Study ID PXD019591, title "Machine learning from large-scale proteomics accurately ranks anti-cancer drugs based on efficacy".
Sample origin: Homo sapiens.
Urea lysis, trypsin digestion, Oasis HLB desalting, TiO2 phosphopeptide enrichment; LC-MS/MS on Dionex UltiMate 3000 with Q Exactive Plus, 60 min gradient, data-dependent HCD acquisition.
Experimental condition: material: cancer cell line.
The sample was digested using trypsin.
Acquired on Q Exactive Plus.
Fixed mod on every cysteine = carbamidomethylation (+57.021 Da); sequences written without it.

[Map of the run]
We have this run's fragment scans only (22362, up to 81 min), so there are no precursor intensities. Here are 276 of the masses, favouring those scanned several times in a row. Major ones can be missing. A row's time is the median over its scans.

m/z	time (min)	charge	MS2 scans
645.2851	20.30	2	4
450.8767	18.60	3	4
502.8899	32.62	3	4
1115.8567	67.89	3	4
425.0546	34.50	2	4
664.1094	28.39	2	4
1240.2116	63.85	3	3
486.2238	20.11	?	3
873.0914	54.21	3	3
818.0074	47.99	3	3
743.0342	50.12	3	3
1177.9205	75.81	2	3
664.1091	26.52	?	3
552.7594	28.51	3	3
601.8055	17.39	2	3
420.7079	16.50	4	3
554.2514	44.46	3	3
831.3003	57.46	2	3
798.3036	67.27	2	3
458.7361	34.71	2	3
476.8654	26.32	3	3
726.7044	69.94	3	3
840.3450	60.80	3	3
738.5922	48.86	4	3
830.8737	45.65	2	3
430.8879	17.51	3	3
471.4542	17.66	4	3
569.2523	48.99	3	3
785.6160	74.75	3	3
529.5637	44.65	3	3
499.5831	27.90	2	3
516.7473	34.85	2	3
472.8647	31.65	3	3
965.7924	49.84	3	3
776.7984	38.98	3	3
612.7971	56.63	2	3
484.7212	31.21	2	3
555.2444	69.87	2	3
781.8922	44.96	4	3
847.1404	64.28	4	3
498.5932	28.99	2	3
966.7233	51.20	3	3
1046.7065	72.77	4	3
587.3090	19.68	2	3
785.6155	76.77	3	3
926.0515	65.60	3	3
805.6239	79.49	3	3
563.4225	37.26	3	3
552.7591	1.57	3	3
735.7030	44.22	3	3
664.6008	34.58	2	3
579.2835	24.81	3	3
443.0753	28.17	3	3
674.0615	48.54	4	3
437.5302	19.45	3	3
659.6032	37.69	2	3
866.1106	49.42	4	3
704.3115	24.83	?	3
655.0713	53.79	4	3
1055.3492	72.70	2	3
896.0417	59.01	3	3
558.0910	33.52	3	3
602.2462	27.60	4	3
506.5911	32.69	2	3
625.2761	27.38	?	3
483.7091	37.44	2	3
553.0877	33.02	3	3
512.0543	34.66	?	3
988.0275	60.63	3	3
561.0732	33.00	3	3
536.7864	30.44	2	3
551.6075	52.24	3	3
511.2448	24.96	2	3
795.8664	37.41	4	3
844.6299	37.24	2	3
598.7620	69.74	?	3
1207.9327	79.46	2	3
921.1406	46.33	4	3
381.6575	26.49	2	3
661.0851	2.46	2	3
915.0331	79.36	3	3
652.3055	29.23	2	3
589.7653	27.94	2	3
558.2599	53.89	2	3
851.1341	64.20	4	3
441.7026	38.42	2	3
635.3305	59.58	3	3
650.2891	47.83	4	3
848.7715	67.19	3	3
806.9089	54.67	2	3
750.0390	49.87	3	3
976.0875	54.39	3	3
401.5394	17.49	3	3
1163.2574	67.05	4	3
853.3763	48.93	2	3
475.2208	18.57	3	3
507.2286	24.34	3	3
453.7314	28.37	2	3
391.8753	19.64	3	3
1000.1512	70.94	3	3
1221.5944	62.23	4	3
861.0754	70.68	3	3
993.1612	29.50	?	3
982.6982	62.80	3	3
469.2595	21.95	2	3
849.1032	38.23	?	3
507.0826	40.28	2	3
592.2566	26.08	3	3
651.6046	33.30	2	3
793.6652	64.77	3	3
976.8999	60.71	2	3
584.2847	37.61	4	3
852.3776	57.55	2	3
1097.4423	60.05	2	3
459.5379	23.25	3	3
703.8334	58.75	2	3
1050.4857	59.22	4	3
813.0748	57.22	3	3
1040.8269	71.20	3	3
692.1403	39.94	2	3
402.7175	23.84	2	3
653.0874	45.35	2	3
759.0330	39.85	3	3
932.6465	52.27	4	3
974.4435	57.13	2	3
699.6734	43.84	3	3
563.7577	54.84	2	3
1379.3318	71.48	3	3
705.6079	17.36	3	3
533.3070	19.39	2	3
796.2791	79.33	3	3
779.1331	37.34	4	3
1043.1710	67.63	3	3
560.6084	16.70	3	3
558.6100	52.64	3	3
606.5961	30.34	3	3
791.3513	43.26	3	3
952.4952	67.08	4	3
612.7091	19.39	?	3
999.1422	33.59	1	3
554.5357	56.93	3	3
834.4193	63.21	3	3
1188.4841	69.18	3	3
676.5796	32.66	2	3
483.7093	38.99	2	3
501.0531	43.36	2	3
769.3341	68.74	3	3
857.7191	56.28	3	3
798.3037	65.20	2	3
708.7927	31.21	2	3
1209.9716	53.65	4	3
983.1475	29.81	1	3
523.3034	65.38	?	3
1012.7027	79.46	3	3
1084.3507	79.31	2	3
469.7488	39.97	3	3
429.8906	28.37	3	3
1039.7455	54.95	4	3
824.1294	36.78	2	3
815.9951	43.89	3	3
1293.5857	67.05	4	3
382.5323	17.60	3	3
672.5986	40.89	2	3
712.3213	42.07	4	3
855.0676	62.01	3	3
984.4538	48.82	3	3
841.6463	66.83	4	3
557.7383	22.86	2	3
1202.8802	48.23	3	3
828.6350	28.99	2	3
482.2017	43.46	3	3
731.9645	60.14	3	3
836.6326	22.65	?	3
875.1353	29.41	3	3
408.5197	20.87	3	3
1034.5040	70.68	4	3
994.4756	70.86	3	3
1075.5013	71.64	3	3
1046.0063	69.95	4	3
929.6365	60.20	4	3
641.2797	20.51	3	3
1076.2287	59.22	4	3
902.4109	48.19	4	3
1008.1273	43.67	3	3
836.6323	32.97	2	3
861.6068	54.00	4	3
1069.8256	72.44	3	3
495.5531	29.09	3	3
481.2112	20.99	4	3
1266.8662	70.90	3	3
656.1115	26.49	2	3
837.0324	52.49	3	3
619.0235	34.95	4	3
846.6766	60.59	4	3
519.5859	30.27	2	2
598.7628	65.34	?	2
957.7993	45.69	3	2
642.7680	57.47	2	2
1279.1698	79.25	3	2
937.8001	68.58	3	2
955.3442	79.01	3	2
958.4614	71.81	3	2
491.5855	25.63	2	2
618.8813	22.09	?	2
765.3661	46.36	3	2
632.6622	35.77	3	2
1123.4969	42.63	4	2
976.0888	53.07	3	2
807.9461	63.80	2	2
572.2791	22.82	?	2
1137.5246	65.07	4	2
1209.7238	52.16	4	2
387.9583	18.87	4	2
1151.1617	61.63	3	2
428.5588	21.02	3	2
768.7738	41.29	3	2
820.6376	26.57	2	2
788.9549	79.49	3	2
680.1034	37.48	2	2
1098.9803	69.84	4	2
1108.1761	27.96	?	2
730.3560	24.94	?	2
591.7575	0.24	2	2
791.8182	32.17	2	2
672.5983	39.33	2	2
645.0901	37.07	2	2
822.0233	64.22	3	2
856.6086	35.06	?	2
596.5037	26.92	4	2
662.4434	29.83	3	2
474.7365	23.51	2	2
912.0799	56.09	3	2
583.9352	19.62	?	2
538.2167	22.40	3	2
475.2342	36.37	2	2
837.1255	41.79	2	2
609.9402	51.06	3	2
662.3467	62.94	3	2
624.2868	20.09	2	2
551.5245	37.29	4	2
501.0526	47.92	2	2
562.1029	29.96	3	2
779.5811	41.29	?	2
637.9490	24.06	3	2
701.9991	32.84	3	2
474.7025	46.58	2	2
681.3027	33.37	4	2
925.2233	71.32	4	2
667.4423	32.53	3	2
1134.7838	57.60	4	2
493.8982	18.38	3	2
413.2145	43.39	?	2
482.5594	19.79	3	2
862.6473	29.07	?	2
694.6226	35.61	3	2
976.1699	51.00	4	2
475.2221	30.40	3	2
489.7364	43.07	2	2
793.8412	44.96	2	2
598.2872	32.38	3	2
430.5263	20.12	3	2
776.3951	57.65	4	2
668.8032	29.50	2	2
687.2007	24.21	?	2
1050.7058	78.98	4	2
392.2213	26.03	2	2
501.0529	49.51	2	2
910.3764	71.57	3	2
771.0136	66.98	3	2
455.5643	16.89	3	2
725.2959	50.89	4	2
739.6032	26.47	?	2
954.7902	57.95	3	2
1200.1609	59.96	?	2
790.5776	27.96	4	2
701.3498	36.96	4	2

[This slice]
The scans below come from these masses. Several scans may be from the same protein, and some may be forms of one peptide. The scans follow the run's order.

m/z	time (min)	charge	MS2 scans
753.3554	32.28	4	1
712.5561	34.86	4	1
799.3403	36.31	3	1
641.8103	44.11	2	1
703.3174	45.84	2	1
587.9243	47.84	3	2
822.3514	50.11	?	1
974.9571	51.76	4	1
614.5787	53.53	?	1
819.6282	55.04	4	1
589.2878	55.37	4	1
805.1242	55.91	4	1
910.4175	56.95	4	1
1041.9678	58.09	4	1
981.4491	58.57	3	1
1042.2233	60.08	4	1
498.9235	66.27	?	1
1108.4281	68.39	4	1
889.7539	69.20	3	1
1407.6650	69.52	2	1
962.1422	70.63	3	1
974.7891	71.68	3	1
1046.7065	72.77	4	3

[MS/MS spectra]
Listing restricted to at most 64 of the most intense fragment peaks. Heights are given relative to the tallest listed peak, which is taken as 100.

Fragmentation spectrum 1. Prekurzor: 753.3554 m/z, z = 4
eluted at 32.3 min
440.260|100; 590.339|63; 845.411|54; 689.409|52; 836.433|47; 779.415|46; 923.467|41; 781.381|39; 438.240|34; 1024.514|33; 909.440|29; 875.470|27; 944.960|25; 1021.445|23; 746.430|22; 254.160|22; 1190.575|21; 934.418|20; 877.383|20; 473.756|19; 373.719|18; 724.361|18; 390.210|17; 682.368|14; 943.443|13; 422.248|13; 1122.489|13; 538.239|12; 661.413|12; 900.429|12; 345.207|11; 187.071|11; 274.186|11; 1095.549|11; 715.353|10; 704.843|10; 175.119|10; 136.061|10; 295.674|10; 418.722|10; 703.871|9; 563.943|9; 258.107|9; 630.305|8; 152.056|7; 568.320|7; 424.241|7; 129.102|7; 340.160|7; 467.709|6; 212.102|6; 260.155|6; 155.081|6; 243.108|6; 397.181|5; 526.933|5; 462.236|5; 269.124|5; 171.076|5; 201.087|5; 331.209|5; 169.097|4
Peak annotations: [(175.119, "y1"), (274.186, "y2"), (538.239, "y4"), (877.383, "y7"), (934.418, "y8"), (467.709, "y8(2+)"), (1021.445, "y9"), (1122.489, "y10"), (254.160, "b2"), (422.248, "b4"), (260.155, "b5(2+)"), (590.339, "b6"), (295.674, "b6(2+)"), (689.409, "b7"), (345.207, "b7(2+)"), (746.430, "b8"), (373.719, "b8(2+)"), (875.470, "b9"), (438.240, "b9(2+)"), (473.756, "b10(2+)"), (1190.575, "b12"), (724.361, "b14(2+)"), (781.381, "b15(2+)"), (845.411, "b16(2+)"), (563.943, "b16(3+)"), (909.440, "b17(2+)"), (944.960, "b18(2+)"), (630.305, "b18(3+)"), (440.260, "y4-H3PO4"), (568.320, "y5-H3PO4"), (682.368, "y6-H3PO4"), (779.415, "y7-H3PO4"), (390.210, "y7-H3PO4(2+)"), (836.433, "y8-H3PO4"), (418.722, "y8-H3PO4(2+)"), (923.467, "y9-H3PO4"), (462.236, "y9-H3PO4(2+)"), (1024.514, "y10-H3PO4"), (1095.549, "y11-H3PO4"), (715.353, "b14-H2O(2+)"), (900.429, "b17-H2O(2+)"), (661.413, "a7"), (155.081, "int(GP)"), (169.097, "int(PA)"), (187.071, "int(GE)"), (201.087, "int(EA)"), (212.102, "int(PN)"), (243.108, "int(NQ)"), (258.107, "int(GEA)"), (269.124, "int(GPN)"), (340.160, "int(PNQ)"), (397.181, "int(GPNQ)")]
Best candidate: PRPAPAVGEAEDKENQQATSGPNQPS(+79.97)VR
Confidence: high, 99%
From: Y-box-binding protein 3 (YBX3, P16989)

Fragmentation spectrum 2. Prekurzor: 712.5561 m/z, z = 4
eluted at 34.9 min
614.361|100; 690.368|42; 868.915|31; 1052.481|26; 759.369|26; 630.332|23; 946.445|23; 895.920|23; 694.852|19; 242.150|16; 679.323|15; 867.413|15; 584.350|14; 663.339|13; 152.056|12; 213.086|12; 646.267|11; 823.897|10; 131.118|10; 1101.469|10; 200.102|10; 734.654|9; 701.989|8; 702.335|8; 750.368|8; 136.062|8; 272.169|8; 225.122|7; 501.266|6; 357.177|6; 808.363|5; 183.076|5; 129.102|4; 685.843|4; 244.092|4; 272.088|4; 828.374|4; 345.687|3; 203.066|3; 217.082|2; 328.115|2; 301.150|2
Peak annotations: [(272.169, "y2"), (690.368, "y6"), (345.687, "y6(2+)"), (679.323, "y12(2+)"), (808.363, "y14(2+)"), (1101.469, "y20(2+)"), (734.654, "y20(3+)"), (242.150, "b2"), (357.177, "b3"), (646.267, "b6"), (630.332, "y12-H3PO4(2+)"), (694.852, "y13-H3PO4(2+)"), (759.369, "y14-H3PO4(2+)"), (823.897, "y15-H3PO4(2+)"), (867.413, "y16-H3PO4(2+)"), (895.920, "y17-H3PO4(2+)"), (946.445, "y18-H3PO4(2+)"), (1052.481, "y20-H3PO4(2+)"), (225.122, "b2-NH3"), (203.066, "int(DS)"), (213.086, "int(DP)"), (217.082, "int(DT)"), (244.092, "int(QD)"), (328.115, "int(DPD)")]
Best candidate: LQDSSDPDTGSEEEGSSRLS(+79.97)PPHSPR
Confidence: low, 55%
Also possible: LQDSSDPDTGSEEEGSS(+79.97)RLSPPHSPR - very low, 20%; LQDSSDPDTGSEEEGS(+79.97)SRLSPPHSPR - very low, 15%
The peaks do not settle the modification site.
From: Rho guanine nucleotide exchange factor 2 (ARHGEF2, Q92974)

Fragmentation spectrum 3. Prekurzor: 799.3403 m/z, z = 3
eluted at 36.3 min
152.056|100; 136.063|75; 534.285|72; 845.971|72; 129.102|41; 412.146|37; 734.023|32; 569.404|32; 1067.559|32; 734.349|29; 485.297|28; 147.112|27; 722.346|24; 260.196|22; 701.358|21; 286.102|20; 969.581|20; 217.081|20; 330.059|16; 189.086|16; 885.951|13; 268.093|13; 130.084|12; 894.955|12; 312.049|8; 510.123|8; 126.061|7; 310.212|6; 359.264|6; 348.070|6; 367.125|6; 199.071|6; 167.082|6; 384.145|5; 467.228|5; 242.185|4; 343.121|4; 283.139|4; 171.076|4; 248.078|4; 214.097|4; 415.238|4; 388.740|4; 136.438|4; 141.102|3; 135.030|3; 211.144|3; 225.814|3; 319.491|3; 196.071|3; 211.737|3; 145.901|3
Peak annotations: [(147.112, "y1"), (260.196, "y2"), (359.264, "y3"), (569.404, "y5"), (1067.559, "y9"), (534.285, "y9(2+)"), (894.955, "y17(2+)"), (217.081, "b2"), (129.102, "y1-H2O"), (130.084, "y1-NH3"), (242.185, "y2-H2O"), (969.581, "y9-H3PO4"), (485.297, "y9-H3PO4(2+)"), (845.971, "y17-H3PO4(2+)"), (885.951, "y17-H2O(2+)"), (199.071, "b2-H2O"), (286.102, "b3-H3PO4"), (343.121, "b4-H3PO4"), (510.123, "b5-H3PO4"), (189.086, "a2"), (211.144, "int(PL)"), (310.212, "int(PLV)")]
Best candidate: SES(+79.97)GS(+79.97)PSAGGHSKPPHS(+79.97)PLVLK
Confidence: medium, 75%
Also possible: S(+79.97)ESGS(+79.97)PSAGGHSKPPHS(+79.97)PLVLK - very low, 10%
The peaks do not settle the modification site.
From: Myc proto-oncogene protein (MYC, P01106)

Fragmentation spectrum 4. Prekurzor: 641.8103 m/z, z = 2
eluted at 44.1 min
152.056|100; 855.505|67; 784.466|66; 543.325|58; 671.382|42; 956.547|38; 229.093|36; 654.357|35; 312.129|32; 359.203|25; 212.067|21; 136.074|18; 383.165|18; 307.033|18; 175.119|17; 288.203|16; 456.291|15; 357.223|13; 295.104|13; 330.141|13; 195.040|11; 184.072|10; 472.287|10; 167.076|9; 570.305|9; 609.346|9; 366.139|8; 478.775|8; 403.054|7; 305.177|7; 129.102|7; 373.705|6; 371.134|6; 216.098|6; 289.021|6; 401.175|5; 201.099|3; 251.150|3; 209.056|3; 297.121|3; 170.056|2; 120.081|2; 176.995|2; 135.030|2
Peak annotations: [(175.119, "y1"), (288.203, "y2"), (229.093, "b2"), (330.141, "b3"), (401.175, "b4"), (357.223, "y3-H3PO4"), (456.291, "y4-H3PO4"), (543.325, "y5-H3PO4"), (671.382, "y6-H3PO4"), (784.466, "y7-H3PO4"), (855.505, "y8-H3PO4"), (956.547, "y9-H3PO4"), (478.775, "y9-H3PO4(2+)"), (212.067, "b2-NH3"), (312.129, "b3-H2O"), (383.165, "b4-H2O"), (201.099, "a2"), (216.098, "int(NT)")]
Best candidate: NNTALQSVS(+79.97)LR
Confidence: high, 98%
From: Rho guanine nucleotide exchange factor 2 (ARHGEF2, Q92974)

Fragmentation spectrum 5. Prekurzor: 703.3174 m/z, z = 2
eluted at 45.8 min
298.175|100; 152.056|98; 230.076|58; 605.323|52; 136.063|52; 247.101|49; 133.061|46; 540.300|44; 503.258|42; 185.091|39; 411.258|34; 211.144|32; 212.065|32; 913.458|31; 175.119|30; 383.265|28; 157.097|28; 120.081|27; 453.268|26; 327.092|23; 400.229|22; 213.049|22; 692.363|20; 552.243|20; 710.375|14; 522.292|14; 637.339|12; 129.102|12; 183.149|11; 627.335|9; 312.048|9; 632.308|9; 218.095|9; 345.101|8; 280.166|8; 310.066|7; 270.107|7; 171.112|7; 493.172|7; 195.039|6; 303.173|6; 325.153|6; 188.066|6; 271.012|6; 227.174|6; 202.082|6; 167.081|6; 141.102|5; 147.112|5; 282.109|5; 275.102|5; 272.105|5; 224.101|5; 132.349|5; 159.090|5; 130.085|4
Peak annotations: [(133.061, "y1"), (247.101, "y2"), (493.172, "y4"), (185.091, "b2"), (298.175, "b3"), (411.258, "b4"), (540.300, "b5"), (627.335, "b6"), (913.458, "b9"), (230.076, "y2-NH3"), (345.101, "y3-NH3"), (167.081, "b2-H2O"), (280.166, "b3-H2O"), (522.292, "b5-H2O"), (710.375, "b7-H2O"), (157.097, "a2"), (383.265, "a4"), (183.149, "int(PL-CO)"), (211.144, "int(PL)"), (227.174, "int(LI)"), (453.268, "int(PLIE)")]
Best candidate: SPLIESTANMDNN
Confidence: high, 99%
From: Protein phosphatase 1 regulatory subunit 12A (PPP1R12A, O14974)

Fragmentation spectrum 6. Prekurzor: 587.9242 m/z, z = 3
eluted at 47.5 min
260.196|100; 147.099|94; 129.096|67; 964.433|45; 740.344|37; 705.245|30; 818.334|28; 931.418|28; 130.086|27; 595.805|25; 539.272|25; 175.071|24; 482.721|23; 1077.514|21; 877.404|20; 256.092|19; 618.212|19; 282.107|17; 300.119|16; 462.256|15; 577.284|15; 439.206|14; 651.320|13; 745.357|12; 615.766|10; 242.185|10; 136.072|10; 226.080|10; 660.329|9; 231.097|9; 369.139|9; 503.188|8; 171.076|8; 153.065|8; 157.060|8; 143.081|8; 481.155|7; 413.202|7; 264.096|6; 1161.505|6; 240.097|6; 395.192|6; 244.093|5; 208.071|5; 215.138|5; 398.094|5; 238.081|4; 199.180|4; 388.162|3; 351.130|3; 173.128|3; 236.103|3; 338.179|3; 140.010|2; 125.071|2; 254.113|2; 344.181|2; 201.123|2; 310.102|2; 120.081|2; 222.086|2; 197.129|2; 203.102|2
Peak annotations: [(260.196, "y2"), (462.256, "y4"), (577.284, "y5"), (740.344, "y6"), (877.404, "y7"), (439.206, "y7(2+)"), (964.433, "y8"), (482.721, "y8(2+)"), (1077.514, "y9"), (595.805, "y10(2+)"), (660.329, "y11(2+)"), (175.071, "b2"), (130.086, "y1-NH3"), (242.185, "y2-H2O"), (651.320, "y11-H2O(2+)"), (745.357, "y13-H3PO4(2+)"), (157.060, "b2-H2O"), (244.093, "b3-H3PO4"), (173.128, "int(LS-CO)"), (201.123, "int(LS)"), (203.102, "int(TE-CO)"), (231.097, "int(TE)"), (338.179, "int(LSH)"), (344.181, "int(TEL)"), (388.162, "int(SHY)"), (398.094, "int(S(+79.97)TE)"), (481.155, "int(YDSD)"), (503.188, "int(SHYD)")]
Best candidate: SSS(+79.97)TELLSHYDSDIK
Confidence: medium, 70%
Also possible: SSST(+79.97)ELLSHYDSDIK - very low, 25%
The peaks do not settle the modification site.
From: Rho GTPase-activating protein 15 (ARHGAP15, Q53QZ3)

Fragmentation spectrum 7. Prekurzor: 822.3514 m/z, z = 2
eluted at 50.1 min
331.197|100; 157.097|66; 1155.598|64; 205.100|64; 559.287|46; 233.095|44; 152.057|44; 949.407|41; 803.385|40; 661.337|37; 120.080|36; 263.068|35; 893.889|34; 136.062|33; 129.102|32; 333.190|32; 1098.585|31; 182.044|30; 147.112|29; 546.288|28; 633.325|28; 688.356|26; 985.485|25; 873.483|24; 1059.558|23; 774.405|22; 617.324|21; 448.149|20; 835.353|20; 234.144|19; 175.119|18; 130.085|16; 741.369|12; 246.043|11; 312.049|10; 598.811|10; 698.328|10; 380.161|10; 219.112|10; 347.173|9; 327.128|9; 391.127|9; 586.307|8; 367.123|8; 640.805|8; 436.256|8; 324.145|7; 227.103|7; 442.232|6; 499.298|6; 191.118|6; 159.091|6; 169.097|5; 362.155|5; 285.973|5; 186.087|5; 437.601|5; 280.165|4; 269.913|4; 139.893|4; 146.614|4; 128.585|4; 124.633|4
Peak annotations: [(147.112, "y1"), (234.144, "y2"), (331.197, "y3"), (546.288, "y5"), (617.324, "y6"), (688.356, "y7"), (803.385, "y8"), (263.068, "b2"), (391.127, "b3"), (448.149, "b4"), (129.102, "y1-H2O"), (130.085, "y1-NH3"), (442.232, "y4-NH3"), (985.485, "y10-H3PO4"), (1098.585, "y11-H3PO4"), (1155.598, "y12-H3PO4"), (327.128, "b3-CH4SO")]
Best candidate: DM(+15.99)QGLS(+79.97)LDAASQPSK
Confidence: high, 99%
From: Multivesicular body subunit 12A (MVB12A, Q96EY5)

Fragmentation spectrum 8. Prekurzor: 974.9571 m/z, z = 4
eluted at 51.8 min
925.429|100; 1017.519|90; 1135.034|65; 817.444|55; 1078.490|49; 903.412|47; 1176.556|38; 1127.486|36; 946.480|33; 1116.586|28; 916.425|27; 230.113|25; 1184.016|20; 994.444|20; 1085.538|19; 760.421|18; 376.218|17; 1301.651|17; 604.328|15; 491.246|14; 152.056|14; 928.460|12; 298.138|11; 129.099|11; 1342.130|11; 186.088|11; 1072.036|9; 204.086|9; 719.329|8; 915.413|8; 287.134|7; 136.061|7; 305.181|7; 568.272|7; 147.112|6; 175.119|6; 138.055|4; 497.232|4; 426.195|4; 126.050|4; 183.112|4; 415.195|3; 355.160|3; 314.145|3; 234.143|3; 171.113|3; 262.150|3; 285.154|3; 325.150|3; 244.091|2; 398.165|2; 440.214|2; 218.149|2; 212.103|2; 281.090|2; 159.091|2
Peak annotations: [(147.112, "y1"), (218.149, "y2"), (305.181, "y3"), (376.218, "y4"), (491.246, "y5"), (604.328, "y6"), (760.421, "y8"), (817.444, "y9"), (946.480, "y10"), (1017.519, "y11"), (1116.586, "y12"), (1301.651, "y14"), (281.090, "b2"), (1127.486, "b22(2+)"), (1184.016, "b23(2+)"), (928.460, "y10-H2O"), (183.112, "b2-H3PO4"), (298.138, "b3-H3PO4"), (355.160, "b4-H3PO4"), (426.195, "b5-H3PO4"), (497.232, "b6-H3PO4"), (568.272, "b7-H3PO4"), (915.413, "b18-H3PO4(2+)"), (994.444, "b20-H3PO4(2+)"), (1078.490, "b22-H3PO4(2+)"), (1135.034, "b23-H3PO4(2+)"), (1342.130, "b27-H3PO4(2+)"), (171.113, "int(AV)"), (186.088, "int(QG)"), (212.103, "int(TQ-H2O)"), (230.113, "int(TQ)"), (244.091, "int(DGA)"), (285.154, "int(GQV)"), (287.134, "int(TQG)"), (314.145, "int(QGQ)"), (415.195, "int(TQGQ)")]
Best candidate: S(+79.97)LDGAAAVDSADRS(+79.97)PRPTSAPAITQGQVAEGGVLDASAK
Confidence: medium, 65%
Also possible: S(+79.97)LDGAAAVDS(+79.97)ADRSPRPTSAPAITQGQVAEGGVLDASAK - very low, 15%; S(+79.97)LDGAAAVDSADRSPRPT(+79.97)SAPAITQGQVAEGGVLDASAK - very low, 10%
The peaks do not settle the modification site.
From: Protein 4.1 (EPB41, P11171)

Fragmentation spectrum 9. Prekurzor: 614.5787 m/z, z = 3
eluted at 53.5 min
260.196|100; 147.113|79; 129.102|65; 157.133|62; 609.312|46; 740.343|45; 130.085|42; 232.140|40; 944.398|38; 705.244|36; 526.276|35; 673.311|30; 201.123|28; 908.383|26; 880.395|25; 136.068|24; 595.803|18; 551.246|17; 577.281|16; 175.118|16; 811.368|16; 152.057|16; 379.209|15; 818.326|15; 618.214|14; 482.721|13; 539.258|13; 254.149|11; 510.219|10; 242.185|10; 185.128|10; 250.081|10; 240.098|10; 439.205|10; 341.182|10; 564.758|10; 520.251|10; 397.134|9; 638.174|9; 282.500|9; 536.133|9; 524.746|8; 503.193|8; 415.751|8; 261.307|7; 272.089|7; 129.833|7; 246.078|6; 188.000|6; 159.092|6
Peak annotations: [(147.113, "y1"), (260.196, "y2"), (577.281, "y5"), (740.343, "y6"), (439.205, "y7(2+)"), (482.721, "y8(2+)"), (539.258, "y9(2+)"), (595.803, "y10(2+)"), (129.102, "y1-H2O"), (130.085, "y1-NH3"), (242.185, "y2-H2O")]
Best candidate: S(+79.97)S(+79.97)STELLSHYDSDIK
Confidence: very low, 25%
Also possible: SS(+79.97)S(+79.97)TELLSHYDSDIK - very low, 25%; S(+79.97)SS(+79.97)TELLSHYDSDIK - very low, 20%; SS(+79.97)ST(+79.97)ELLSHYDSDIK - very low, 10%
The peaks do not settle the modification site.
From: Rho GTPase-activating protein 15 (ARHGAP15, Q53QZ3), if the peptide is right

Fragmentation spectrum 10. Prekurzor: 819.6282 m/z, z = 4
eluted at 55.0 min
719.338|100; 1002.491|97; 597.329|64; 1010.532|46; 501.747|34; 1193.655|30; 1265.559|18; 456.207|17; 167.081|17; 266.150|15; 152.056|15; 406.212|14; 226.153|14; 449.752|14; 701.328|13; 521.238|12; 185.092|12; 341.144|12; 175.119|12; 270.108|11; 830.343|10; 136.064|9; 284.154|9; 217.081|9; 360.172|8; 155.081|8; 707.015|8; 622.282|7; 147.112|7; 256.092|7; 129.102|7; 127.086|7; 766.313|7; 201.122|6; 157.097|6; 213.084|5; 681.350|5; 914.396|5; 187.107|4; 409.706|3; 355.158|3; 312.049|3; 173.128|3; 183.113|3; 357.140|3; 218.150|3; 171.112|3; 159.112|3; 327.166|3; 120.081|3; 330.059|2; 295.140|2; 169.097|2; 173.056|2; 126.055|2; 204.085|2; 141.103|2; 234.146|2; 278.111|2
Peak annotations: [(147.112, "y1"), (218.150, "y2"), (406.212, "y4"), (521.238, "y5"), (622.282, "y6"), (719.338, "y7"), (360.172, "y7(2+)"), (409.706, "y8(2+)"), (1002.491, "y10"), (501.747, "y10(2+)"), (187.107, "b2"), (456.207, "b5"), (681.350, "b7"), (766.313, "b15(2+)"), (830.343, "b16(2+)"), (129.102, "y1-H2O"), (201.122, "y2-NH3"), (701.328, "y7-H2O"), (169.097, "b2-H2O"), (1265.559, "b13-H3PO4"), (914.396, "b18-H2O(2+)"), (159.112, "a2"), (127.086, "int(GP-CO)"), (155.081, "int(GP)"), (157.097, "int(SP-CO)"), (167.081, "int(SP-H2O)"), (173.056, "int(N(+0.98)G)"), (185.092, "int(SP)"), (213.084, "int(PD)"), (217.081, "int(SE)"), (226.153, "int(PK)"), (270.108, "int(GPD)"), (357.140, "int(SGPD)")]
Best candidate: VSGPDPKPGS(+79.97)NCSPAQSVLSEVPSVPTN(+0.98)GMAK
Confidence: fairly high, 90%
From: Ubiquitin-like modifier-activating enzyme 1 (UBA1, P22314)

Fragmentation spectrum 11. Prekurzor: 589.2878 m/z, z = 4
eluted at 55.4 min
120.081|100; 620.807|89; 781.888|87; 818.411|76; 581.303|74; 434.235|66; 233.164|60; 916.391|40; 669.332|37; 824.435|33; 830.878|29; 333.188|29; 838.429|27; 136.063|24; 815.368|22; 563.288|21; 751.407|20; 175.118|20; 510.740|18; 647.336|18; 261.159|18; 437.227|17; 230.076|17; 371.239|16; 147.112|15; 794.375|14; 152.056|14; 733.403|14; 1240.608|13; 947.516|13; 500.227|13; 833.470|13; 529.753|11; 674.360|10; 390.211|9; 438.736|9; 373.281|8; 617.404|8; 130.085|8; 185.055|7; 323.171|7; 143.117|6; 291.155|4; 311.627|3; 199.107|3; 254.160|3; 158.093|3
Peak annotations: [(175.118, "y1"), (333.188, "y3"), (434.235, "y4"), (581.303, "y5"), (291.155, "y5(2+)"), (751.407, "y7"), (254.160, "b2"), (500.227, "b4"), (815.368, "b7"), (529.753, "b9(2+)"), (830.878, "b15(2+)"), (158.093, "y1-NH3"), (563.288, "y5-H2O"), (733.403, "y7-H2O"), (1240.608, "b11-H3PO4"), (620.807, "b11-H3PO4(2+)"), (669.332, "b12-H3PO4(2+)"), (781.888, "b15-H3PO4(2+)"), (838.429, "b16-H3PO4(2+)"), (233.164, "int(LF-CO)"), (261.159, "int(LF)"), (323.171, "int(PPAG)"), (120.081, "imm(F)")]
Best candidate: RPMDSLDSRLS(+79.97)PPAGLFTSAR
Confidence: fairly high, 90%
Also possible: RPMDSLDS(+79.97)RLSPPAGLFTSAR - very low, 5%
The peaks do not settle the modification site.
From: Signal transducer and activator of transcription 5A (STAT5A, P42229)

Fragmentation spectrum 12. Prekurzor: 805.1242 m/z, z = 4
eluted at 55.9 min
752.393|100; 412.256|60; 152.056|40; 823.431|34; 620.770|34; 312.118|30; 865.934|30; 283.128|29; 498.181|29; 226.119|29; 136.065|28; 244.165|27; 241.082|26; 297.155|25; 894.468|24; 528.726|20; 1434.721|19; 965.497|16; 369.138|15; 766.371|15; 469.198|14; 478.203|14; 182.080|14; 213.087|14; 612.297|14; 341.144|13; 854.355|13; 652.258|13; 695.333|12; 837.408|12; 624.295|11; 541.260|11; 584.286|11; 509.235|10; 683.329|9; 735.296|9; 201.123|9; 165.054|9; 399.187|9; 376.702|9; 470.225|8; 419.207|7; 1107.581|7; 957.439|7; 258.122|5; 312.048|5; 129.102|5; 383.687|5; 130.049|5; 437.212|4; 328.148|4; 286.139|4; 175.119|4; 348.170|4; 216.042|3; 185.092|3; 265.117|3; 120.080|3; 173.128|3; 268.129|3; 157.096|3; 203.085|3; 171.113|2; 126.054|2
Peak annotations: [(244.165, "y2"), (412.256, "y4"), (752.393, "y7"), (376.702, "y7(2+)"), (823.431, "y8"), (894.468, "y9"), (965.497, "y10"), (1107.581, "y12"), (1434.721, "y15"), (865.934, "y18(2+)"), (129.102, "y1-H2O"), (241.082, "b2-H3PO4"), (312.118, "b3-H3PO4"), (369.138, "b4-H3PO4"), (498.181, "b5-H3PO4"), (185.092, "int(DP-CO)"), (213.087, "int(DP)"), (226.119, "int(PQ)"), (297.155, "int(PQA)"), (328.148, "int(PTE)"), (341.144, "int(PQD)"), (399.187, "int(APTE)"), (470.225, "int(PTEAA)"), (509.235, "int(PQDPA)"), (541.260, "int(PTEAAA)"), (624.295, "int(PQAPTE)")]
Best candidate: (+42.01)-S(+79.97)EAGEATTTTTTTLPQAPTEAAAAAPQDPAPK
Confidence: fairly high, 90%
From: Y-box-binding protein 3 (YBX3, P16989)

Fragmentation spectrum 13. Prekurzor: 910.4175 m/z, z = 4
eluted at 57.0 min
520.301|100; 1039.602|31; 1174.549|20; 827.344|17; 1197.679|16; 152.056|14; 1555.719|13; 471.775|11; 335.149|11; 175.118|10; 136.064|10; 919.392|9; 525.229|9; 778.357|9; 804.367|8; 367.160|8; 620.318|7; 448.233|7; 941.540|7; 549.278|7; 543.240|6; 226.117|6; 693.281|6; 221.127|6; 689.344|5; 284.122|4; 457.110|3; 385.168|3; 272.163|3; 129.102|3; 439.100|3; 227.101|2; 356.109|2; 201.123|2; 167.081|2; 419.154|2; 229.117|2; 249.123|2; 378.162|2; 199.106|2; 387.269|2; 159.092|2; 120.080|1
Peak annotations: [(175.118, "y1"), (335.149, "y2"), (448.233, "y3"), (549.278, "y4"), (620.318, "y5"), (693.281, "y12(2+)"), (827.344, "y16(2+)"), (272.163, "b3"), (1174.549, "b13"), (689.344, "y6-H3PO4"), (804.367, "y7-H3PO4"), (919.392, "y8-H3PO4"), (1555.719, "y16-H3PO4"), (778.357, "y16-H3PO4(2+)"), (226.117, "int(APG)"), (284.122, "int(PEG)"), (385.168, "int(PEGT)"), (543.240, "int(PEGTSA)")]
Best candidate: LASPSGSTSSGLEVVAPEGTSAPGGGPGTLDDS(+79.97)ATICR
Confidence: fairly high, 90%
From: Transcription intermediary factor 1-beta (TRIM28, Q13263)

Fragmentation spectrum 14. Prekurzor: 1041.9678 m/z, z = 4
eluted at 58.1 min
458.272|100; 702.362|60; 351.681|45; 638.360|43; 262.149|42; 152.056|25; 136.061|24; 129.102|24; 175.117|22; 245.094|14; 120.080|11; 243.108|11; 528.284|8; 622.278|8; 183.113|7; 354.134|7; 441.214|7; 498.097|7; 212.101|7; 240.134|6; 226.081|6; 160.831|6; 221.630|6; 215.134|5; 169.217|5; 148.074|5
Peak annotations: [(175.117, "y1"), (262.149, "y2"), (458.272, "y4"), (702.362, "y6"), (351.681, "y6(2+)"), (243.108, "b2"), (638.360, "y6-CH4SO"), (226.081, "b2-NH3"), (354.134, "b3-H2O"), (622.278, "b6-NH3"), (245.094, "int(PM(+15.99))"), (441.214, "int(PM(+15.99)PV)"), (120.080, "imm(F)")]
Best candidate: QNEPGLQTEDVQKPPLQMDNSVFLDDDS(+79.97)NQPM(+15.99)PVSR
Confidence: very low, 25%
Also possible: QNEPGLQTEDVQKPPLQMDNS(+79.97)VFLDDDSNQPM(+15.99)PVSR - very low, 20%; QNEPGLQT(+79.97)EDVQKPPLQMDNSVFLDDDSNQPM(+15.99)PVSR - very low, 10%
The peaks do not settle the modification site.
From: UPF0688 protein C1orf174 (C1orf174, Q8IYL3), if the peptide is right

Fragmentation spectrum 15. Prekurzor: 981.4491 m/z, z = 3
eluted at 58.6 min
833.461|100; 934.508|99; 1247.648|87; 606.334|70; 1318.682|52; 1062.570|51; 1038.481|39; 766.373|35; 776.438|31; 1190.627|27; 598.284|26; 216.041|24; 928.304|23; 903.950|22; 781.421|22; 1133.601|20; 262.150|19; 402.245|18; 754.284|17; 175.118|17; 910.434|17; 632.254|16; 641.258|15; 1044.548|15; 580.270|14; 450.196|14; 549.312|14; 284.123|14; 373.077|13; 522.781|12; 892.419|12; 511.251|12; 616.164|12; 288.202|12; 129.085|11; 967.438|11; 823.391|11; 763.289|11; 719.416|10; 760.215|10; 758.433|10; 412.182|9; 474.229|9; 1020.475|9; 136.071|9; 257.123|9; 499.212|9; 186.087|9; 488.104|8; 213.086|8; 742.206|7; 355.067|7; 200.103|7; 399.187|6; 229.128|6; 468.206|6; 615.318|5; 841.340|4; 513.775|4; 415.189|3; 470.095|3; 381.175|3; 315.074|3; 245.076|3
Peak annotations: [(175.118, "y1"), (288.202, "y2"), (402.245, "y3"), (549.312, "y4"), (606.334, "y5"), (719.416, "y6"), (776.438, "y7"), (833.461, "y8"), (934.508, "y9"), (1062.570, "y10"), (1133.601, "y11"), (1190.627, "y12"), (1247.648, "y13"), (1318.682, "y14"), (511.251, "b5"), (598.284, "b6"), (766.373, "b8"), (823.391, "b9"), (967.438, "b11"), (1038.481, "b12"), (1044.548, "y10-H2O"), (522.781, "y10-H2O(2+)"), (615.318, "y13-H2O(2+)"), (580.270, "b6-H2O"), (892.419, "b10-H2O"), (1020.475, "b12-H2O"), (186.087, "int(AGG)"), (200.103, "int(AQ)"), (245.076, "int(ED)"), (257.123, "int(GAQ)"), (284.123, "int(PAD)"), (315.074, "int(AY(+79.97))"), (355.067, "int(Y(+79.97)E-H2O)"), (373.077, "int(Y(+79.97)E)"), (412.182, "int(PADQ)"), (470.095, "int(Y(+79.97)ED-H2O)"), (488.104, "int(Y(+79.97)ED)"), (499.212, "int(PADQS)"), (216.041, "imm(Y(ph))")]
Best candidate: VPADQSPAGSGAY(+79.97)EDVAGGAQTGGLGFNLR
Confidence: high, 98%
From: Tyrosine-protein phosphatase non-receptor type 18 (PTPN18, Q99952)

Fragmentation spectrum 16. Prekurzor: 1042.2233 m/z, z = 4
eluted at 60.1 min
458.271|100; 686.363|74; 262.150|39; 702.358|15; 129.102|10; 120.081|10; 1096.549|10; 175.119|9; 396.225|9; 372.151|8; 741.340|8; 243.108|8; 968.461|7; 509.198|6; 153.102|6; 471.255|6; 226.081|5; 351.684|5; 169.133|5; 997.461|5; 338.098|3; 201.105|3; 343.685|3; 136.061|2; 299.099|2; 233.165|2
Peak annotations: [(175.119, "y1"), (262.150, "y2"), (458.271, "y4"), (686.363, "y6"), (343.685, "y6(2+)"), (243.108, "b2"), (372.151, "b3"), (997.461, "b9"), (226.081, "b2-NH3"), (509.198, "b5-NH3"), (396.225, "int(PGLQ)"), (471.255, "int(DVQK)"), (120.081, "imm(F)")]
Best candidate: QNEPGLQTEDVQKPPLQM(+15.99)DNSVFLDDDS(+79.97)NQPMPVSR selected as M+1
Confidence: very low, 25%
Also possible: QNEPGLQTEDVQKPPLQM(+15.99)DNS(+79.97)VFLDDDSNQPMPVSR selected as M+1 - very low, 20%; QNEPGLQTEDVQKPPLQMDNS(+79.97)VFLDDDSNQPM(+15.99)PVSR selected as M+1 - very low, 10%; QNEPGLQT(+79.97)EDVQKPPLQM(+15.99)DNSVFLDDDSNQPMPVSR selected as M+1 - very low, 5%
The peaks do not settle the modification site.
From: UPF0688 protein C1orf174 (C1orf174, Q8IYL3), if the peptide is right

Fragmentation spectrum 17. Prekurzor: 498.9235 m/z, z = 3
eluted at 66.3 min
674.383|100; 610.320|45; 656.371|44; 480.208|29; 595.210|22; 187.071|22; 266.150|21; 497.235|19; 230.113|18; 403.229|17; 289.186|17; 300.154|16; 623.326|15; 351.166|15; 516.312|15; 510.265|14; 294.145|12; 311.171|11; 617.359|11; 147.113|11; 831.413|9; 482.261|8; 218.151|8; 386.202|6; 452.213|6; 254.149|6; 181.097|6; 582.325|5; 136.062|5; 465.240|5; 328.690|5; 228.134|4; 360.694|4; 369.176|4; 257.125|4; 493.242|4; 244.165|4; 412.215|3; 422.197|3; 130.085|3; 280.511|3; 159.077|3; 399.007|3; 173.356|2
Peak annotations: [(147.113, "y1"), (218.151, "y2"), (289.186, "y3"), (403.229, "y4"), (516.312, "y5"), (617.359, "y6"), (674.383, "y7"), (595.210, "b5"), (130.085, "y1-NH3"), (386.202, "y4-NH3"), (656.371, "y7-H2O"), (328.690, "y7-H2O(2+)"), (311.171, "b3-H3PO4"), (497.235, "b5-H3PO4"), (610.320, "b6-H3PO4"), (493.242, "precursor-NH3(3+)"), (159.077, "int(GT)"), (187.071, "int(GE)"), (228.134, "int(LN)"), (257.125, "int(NAA)"), (300.154, "int(LGE)")]
Best candidate: QS(+79.97)LGELIGTLNAAK
Confidence: high, 99%
From: Triosephosphate isomerase (TPI1, P60174)

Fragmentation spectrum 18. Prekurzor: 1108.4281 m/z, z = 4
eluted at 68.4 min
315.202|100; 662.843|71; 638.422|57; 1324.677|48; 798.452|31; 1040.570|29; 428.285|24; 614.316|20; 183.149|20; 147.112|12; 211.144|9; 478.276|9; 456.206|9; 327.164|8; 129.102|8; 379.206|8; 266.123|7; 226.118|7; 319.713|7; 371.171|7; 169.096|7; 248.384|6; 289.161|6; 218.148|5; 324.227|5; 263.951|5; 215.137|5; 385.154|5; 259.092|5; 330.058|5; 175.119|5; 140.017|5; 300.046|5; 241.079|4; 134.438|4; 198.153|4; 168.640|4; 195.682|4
Peak annotations: [(147.112, "y1"), (218.148, "y2"), (315.202, "y3"), (428.285, "y4"), (638.422, "y6"), (319.713, "y6(2+)"), (798.452, "y7"), (1040.570, "y9"), (266.123, "b2"), (379.206, "b3"), (478.276, "b4"), (129.102, "y1-H2O"), (169.096, "int(PA)"), (183.149, "int(PI-CO)"), (211.144, "int(PI)"), (241.079, "int(EE-H2O)"), (259.092, "int(EE)"), (324.227, "int(PIL)"), (371.171, "int(LCP)")]
Best candidate: HQIVTM(+15.99)S(+79.97)NDVS(+79.97)EEES(+79.97)EEEEEDSDEEEVELCPILPAK
Confidence: very low, 15%
Also possible: HQIVTM(+15.99)S(+79.97)NDVS(+79.97)EEESEEEEEDS(+79.97)DEEEVELCPILPAK - very low, 10%; HQIVTM(+15.99)S(+79.97)NDVSEEES(+79.97)EEEEEDS(+79.97)DEEEVELCPILPAK - very low, 10%; HQIVTM(+15.99)SNDVS(+79.97)EEES(+79.97)EEEEEDS(+79.97)DEEEVELCPILPAK - very low, 5%
The peaks do not settle the modification site.
From: Nucleoplasmin-3 (NPM3, O75607), if the peptide is right

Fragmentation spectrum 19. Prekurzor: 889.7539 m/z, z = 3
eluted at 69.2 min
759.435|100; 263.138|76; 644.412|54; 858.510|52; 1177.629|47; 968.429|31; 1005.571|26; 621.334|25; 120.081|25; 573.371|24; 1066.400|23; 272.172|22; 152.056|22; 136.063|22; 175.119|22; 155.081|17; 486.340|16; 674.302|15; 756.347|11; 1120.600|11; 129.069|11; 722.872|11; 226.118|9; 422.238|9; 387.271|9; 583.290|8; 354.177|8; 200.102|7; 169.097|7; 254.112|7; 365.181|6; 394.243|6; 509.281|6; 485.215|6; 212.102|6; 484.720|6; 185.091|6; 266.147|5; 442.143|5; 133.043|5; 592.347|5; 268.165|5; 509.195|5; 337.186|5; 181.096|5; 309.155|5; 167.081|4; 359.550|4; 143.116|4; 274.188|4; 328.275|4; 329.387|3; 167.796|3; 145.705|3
Peak annotations: [(175.119, "y1"), (274.188, "y2"), (387.271, "y3"), (486.340, "y4"), (573.371, "y5"), (644.412, "y6"), (759.435, "y7"), (858.510, "y8"), (1005.571, "y9"), (1120.600, "y10"), (1177.629, "y11"), (200.102, "b3"), (354.177, "b5"), (621.334, "b8"), (722.872, "y14-H3PO4(2+)"), (155.081, "int(PG)"), (169.097, "int(AP)"), (212.102, "int(GPG)"), (226.118, "int(GAP)"), (268.165, "int(PGL)"), (309.155, "int(PGPG)"), (422.238, "int(PGPGL)"), (120.081, "imm(F)"), (133.043, "imm(C(cam))")]
Best candidate: AGAPGPGLGLCSSS(+79.97)PTGDFVDASVLVR
Confidence: fairly high, 85%
Also possible: AGAPGPGLGLCSS(+79.97)SPTGDFVDASVLVR - very low, 5%
The peaks do not settle the modification site.
From: Putative EP400-like protein (EP400P1, Q6ZTU2)

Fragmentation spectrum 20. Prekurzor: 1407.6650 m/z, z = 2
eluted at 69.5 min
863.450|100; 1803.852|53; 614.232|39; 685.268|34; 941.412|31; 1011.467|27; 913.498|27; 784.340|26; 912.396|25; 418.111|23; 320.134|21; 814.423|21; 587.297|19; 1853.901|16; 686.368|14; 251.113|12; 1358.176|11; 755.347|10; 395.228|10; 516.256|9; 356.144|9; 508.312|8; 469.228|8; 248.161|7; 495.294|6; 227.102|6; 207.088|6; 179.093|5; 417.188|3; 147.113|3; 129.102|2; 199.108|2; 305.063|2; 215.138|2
Peak annotations: [(147.113, "y1"), (248.161, "y2"), (395.228, "y3"), (508.312, "y4"), (863.450, "y7"), (1803.852, "y16"), (251.113, "b2"), (418.111, "b3"), (614.232, "b5"), (685.268, "b6"), (784.340, "b7"), (912.396, "b8"), (1011.467, "b9"), (129.102, "y1-H2O"), (320.134, "b3-H3PO4"), (417.188, "b4-H3PO4"), (516.256, "b5-H3PO4"), (587.297, "b6-H3PO4"), (814.423, "b8-H3PO4"), (1853.901, "b18-H3PO4"), (199.108, "int(PE-CO)"), (227.102, "int(PE)"), (305.063, "int(HS(+79.97))"), (356.144, "int(PEE)"), (469.228, "int(PEEL)"), (495.294, "int(PVAVQ)")]
Best candidate: (+42.01)-AHS(+79.97)PVAVQVPGMQNNIADPEELFTK
Confidence: high, 99%
From: Serine/threonine-protein kinase 26 (STK26, Q9P289)

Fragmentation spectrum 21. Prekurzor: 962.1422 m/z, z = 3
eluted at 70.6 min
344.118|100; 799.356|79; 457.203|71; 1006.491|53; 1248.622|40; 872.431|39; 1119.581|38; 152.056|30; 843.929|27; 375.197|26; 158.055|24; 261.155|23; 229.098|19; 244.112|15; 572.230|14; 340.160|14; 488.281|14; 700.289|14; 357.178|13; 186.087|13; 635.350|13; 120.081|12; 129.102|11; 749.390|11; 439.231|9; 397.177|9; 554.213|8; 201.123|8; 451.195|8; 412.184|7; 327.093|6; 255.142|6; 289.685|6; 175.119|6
Peak annotations: [(261.155, "y2"), (375.197, "y3"), (488.281, "y4"), (635.350, "y5"), (749.390, "y6"), (439.231, "y7(2+)"), (1006.491, "y8"), (1119.581, "y9"), (1248.622, "y10"), (843.929, "y15(2+)"), (872.431, "y16(2+)"), (158.055, "b1"), (344.118, "b3"), (457.203, "b4"), (572.230, "b5"), (700.289, "b6"), (799.356, "b7"), (129.102, "y1-H2O"), (327.093, "b3-NH3"), (554.213, "b5-H2O"), (186.087, "int(GQ)"), (201.123, "int(SL)"), (340.160, "int(PGGQ)"), (357.178, "int(IDQ)"), (120.081, "imm(F)")]
Best candidate: (+43.01)-NADIDQVASLAGPGGQVEIEQNFLNNK
Confidence: fairly high, 90%
From: Trimethylguanosine synthase (TGS1, Q96RS0)

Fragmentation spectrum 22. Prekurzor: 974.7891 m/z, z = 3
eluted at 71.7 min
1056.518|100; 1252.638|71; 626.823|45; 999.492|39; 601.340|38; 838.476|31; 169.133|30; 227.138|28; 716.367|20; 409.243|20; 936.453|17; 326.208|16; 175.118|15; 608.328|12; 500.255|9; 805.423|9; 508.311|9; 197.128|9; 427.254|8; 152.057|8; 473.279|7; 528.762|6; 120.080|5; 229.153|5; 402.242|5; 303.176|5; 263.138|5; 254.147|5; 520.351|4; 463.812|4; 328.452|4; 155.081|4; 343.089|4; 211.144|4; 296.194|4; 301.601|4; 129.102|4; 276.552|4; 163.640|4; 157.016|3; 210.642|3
Peak annotations: [(175.118, "y1"), (303.176, "y2"), (402.242, "y3"), (473.279, "y4"), (601.340, "y5"), (716.367, "y6"), (999.492, "y8"), (500.255, "y8(2+)"), (1056.518, "y9"), (528.762, "y9(2+)"), (1252.638, "y11"), (626.823, "y11(2+)"), (227.138, "b2"), (326.208, "b3"), (427.254, "b4"), (936.453, "b8"), (409.243, "b4-H2O"), (508.311, "b5-H2O"), (838.476, "b8-H3PO4"), (155.081, "int(PG)"), (169.133, "int(PV-CO)"), (197.128, "int(PV)"), (254.147, "int(PVG)")]
Best candidate: (+42.01)-ALVTVSRS(+79.97)PPGSGAST(+79.97)PVGPWDQAVQR
Confidence: very low, 30%
Also possible: (+42.01)-ALVTVSRS(+79.97)PPGS(+79.97)GASTPVGPWDQAVQR - very low, 20%; (+42.01)-ALVTVSRS(+79.97)PPGSGAS(+79.97)TPVGPWDQAVQR - very low, 20%; (+42.01)-ALVTVS(+79.97)RSPPGSGAST(+79.97)PVGPWDQAVQR - very low, 10%
The peaks do not settle the modification site.
From: Protein phosphatase Slingshot homolog 3 (SSH3, Q8TE77), if the peptide is right

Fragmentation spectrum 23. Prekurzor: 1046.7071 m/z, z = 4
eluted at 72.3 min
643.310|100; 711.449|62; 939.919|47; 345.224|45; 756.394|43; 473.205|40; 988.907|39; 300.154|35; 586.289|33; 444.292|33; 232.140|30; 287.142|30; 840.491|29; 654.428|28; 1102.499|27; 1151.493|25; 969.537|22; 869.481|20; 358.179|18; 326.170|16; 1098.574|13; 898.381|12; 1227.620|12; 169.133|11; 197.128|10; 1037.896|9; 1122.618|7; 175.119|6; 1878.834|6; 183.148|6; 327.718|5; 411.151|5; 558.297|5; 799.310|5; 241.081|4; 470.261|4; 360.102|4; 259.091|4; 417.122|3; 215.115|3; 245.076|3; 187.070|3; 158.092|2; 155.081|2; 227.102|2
Peak annotations: [(175.119, "y1"), (232.140, "y2"), (345.224, "y3"), (444.292, "y4"), (654.428, "y6"), (327.718, "y6(2+)"), (711.449, "y7"), (840.491, "y8"), (969.537, "y9"), (1098.574, "y10"), (1227.620, "y11"), (1037.896, "y18(2+)"), (287.142, "b2"), (358.179, "b3"), (473.205, "b4"), (586.289, "b5"), (643.310, "b6"), (756.394, "b7"), (869.481, "b8"), (158.092, "y1-NH3"), (215.115, "y2-NH3"), (988.907, "y18-H3PO4(2+)"), (1151.493, "y21-H3PO4(2+)"), (1122.618, "b11-H2O"), (558.297, "a5"), (155.081, "int(GP)"), (169.133, "int(VP-CO)"), (187.070, "int(AD)"), (197.128, "int(VP)"), (227.102, "int(EP)"), (241.081, "int(EE-H2O)"), (245.076, "int(ED)"), (259.091, "int(EE)"), (300.154, "int(LAD)"), (326.170, "int(EVP)"), (360.102, "int(EDD)"), (417.122, "int(GEDD)")]
Best candidate: (+42.01)-MLADLGLIGTIGEDDEVPVEPES(+79.97)DS(+79.97)GDEEEEGPIVLGR
Confidence: high, 99%
From: Probable ATP-dependent RNA helicase DDX27 (DDX27, Q96GQ7)

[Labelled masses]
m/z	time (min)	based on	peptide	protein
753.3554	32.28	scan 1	PRPAPAVGEAEDKENQQATSGPNQPS(+79.97)VR	YBX3
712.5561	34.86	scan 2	LQDSSDPDTGSEEEGSSRLS(+79.97)PPHSPR (site uncertain)	ARHGEF2
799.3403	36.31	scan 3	SES(+79.97)GS(+79.97)PSAGGHSKPPHS(+79.97)PLVLK (site uncertain)	MYC
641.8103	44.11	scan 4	NNTALQSVS(+79.97)LR	ARHGEF2
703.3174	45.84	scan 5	SPLIESTANMDNN	PPP1R12A
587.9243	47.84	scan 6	SSS(+79.97)TELLSHYDSDIK (site uncertain)	ARHGAP15
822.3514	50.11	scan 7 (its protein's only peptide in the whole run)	DM(+15.99)QGLS(+79.97)LDAASQPSK	MVB12A (rests on one peptide)
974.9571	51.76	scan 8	S(+79.97)LDGAAAVDSADRS(+79.97)PRPTSAPAITQGQVAEGGVLDASAK (site uncertain)	EPB41
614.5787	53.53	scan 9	S(+79.97)S(+79.97)STELLSHYDSDIK (only a guess)	ARHGAP15, if the peptide is right
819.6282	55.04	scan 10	VSGPDPKPGS(+79.97)NCSPAQSVLSEVPSVPTN(+0.98)GMAK	UBA1
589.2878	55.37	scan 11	RPMDSLDSRLS(+79.97)PPAGLFTSAR (site uncertain)	STAT5A
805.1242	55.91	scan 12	(+42.01)-S(+79.97)EAGEATTTTTTTLPQAPTEAAAAAPQDPAPK	YBX3
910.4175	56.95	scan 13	LASPSGSTSSGLEVVAPEGTSAPGGGPGTLDDS(+79.97)ATICR	TRIM28
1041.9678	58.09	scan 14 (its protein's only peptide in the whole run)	QNEPGLQTEDVQKPPLQMDNSVFLDDDS(+79.97)NQPM(+15.99)PVSR (only a guess)	C1orf174, if the peptide is right (rests on one peptide)
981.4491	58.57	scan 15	VPADQSPAGSGAY(+79.97)EDVAGGAQTGGLGFNLR	PTPN18
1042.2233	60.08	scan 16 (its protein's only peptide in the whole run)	QNEPGLQTEDVQKPPLQM(+15.99)DNSVFLDDDS(+79.97)NQPMPVSR selected as M+1 (only a guess)	C1orf174, if the peptide is right (rests on one peptide)
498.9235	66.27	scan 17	QS(+79.97)LGELIGTLNAAK	TPI1
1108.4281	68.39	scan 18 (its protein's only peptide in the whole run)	HQIVTM(+15.99)S(+79.97)NDVS(+79.97)EEES(+79.97)EEEEEDSDEEEVELCPILPAK (only a guess)	NPM3, if the peptide is right (rests on one peptide)
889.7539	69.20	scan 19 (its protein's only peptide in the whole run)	AGAPGPGLGLCSSS(+79.97)PTGDFVDASVLVR (site uncertain)	EP400P1 (rests on one peptide)
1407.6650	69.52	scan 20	(+42.01)-AHS(+79.97)PVAVQVPGMQNNIADPEELFTK	STK26
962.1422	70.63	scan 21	(+43.01)-NADIDQVASLAGPGGQVEIEQNFLNNK	TGS1
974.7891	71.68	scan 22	(+42.01)-ALVTVSRS(+79.97)PPGSGAST(+79.97)PVGPWDQAVQR (only a guess)	SSH3, if the peptide is right
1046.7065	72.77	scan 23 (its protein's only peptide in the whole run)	(+42.01)-MLADLGLIGTIGEDDEVPVEPES(+79.97)DS(+79.97)GDEEEEGPIVLGR	DDX27 (rests on one peptide)

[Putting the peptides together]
- Scans 1 and 12: 2 peptides of Y-box-binding protein 3 (YBX3, P16989). These scans cover residues 2-33 and 299-326 of its 372 residues.
- Scans 2 and 4: 2 peptides of Rho guanine nucleotide exchange factor 2 (ARHGEF2, Q92974). These scans cover residues 101-111 and 937-962 of its 986 residues.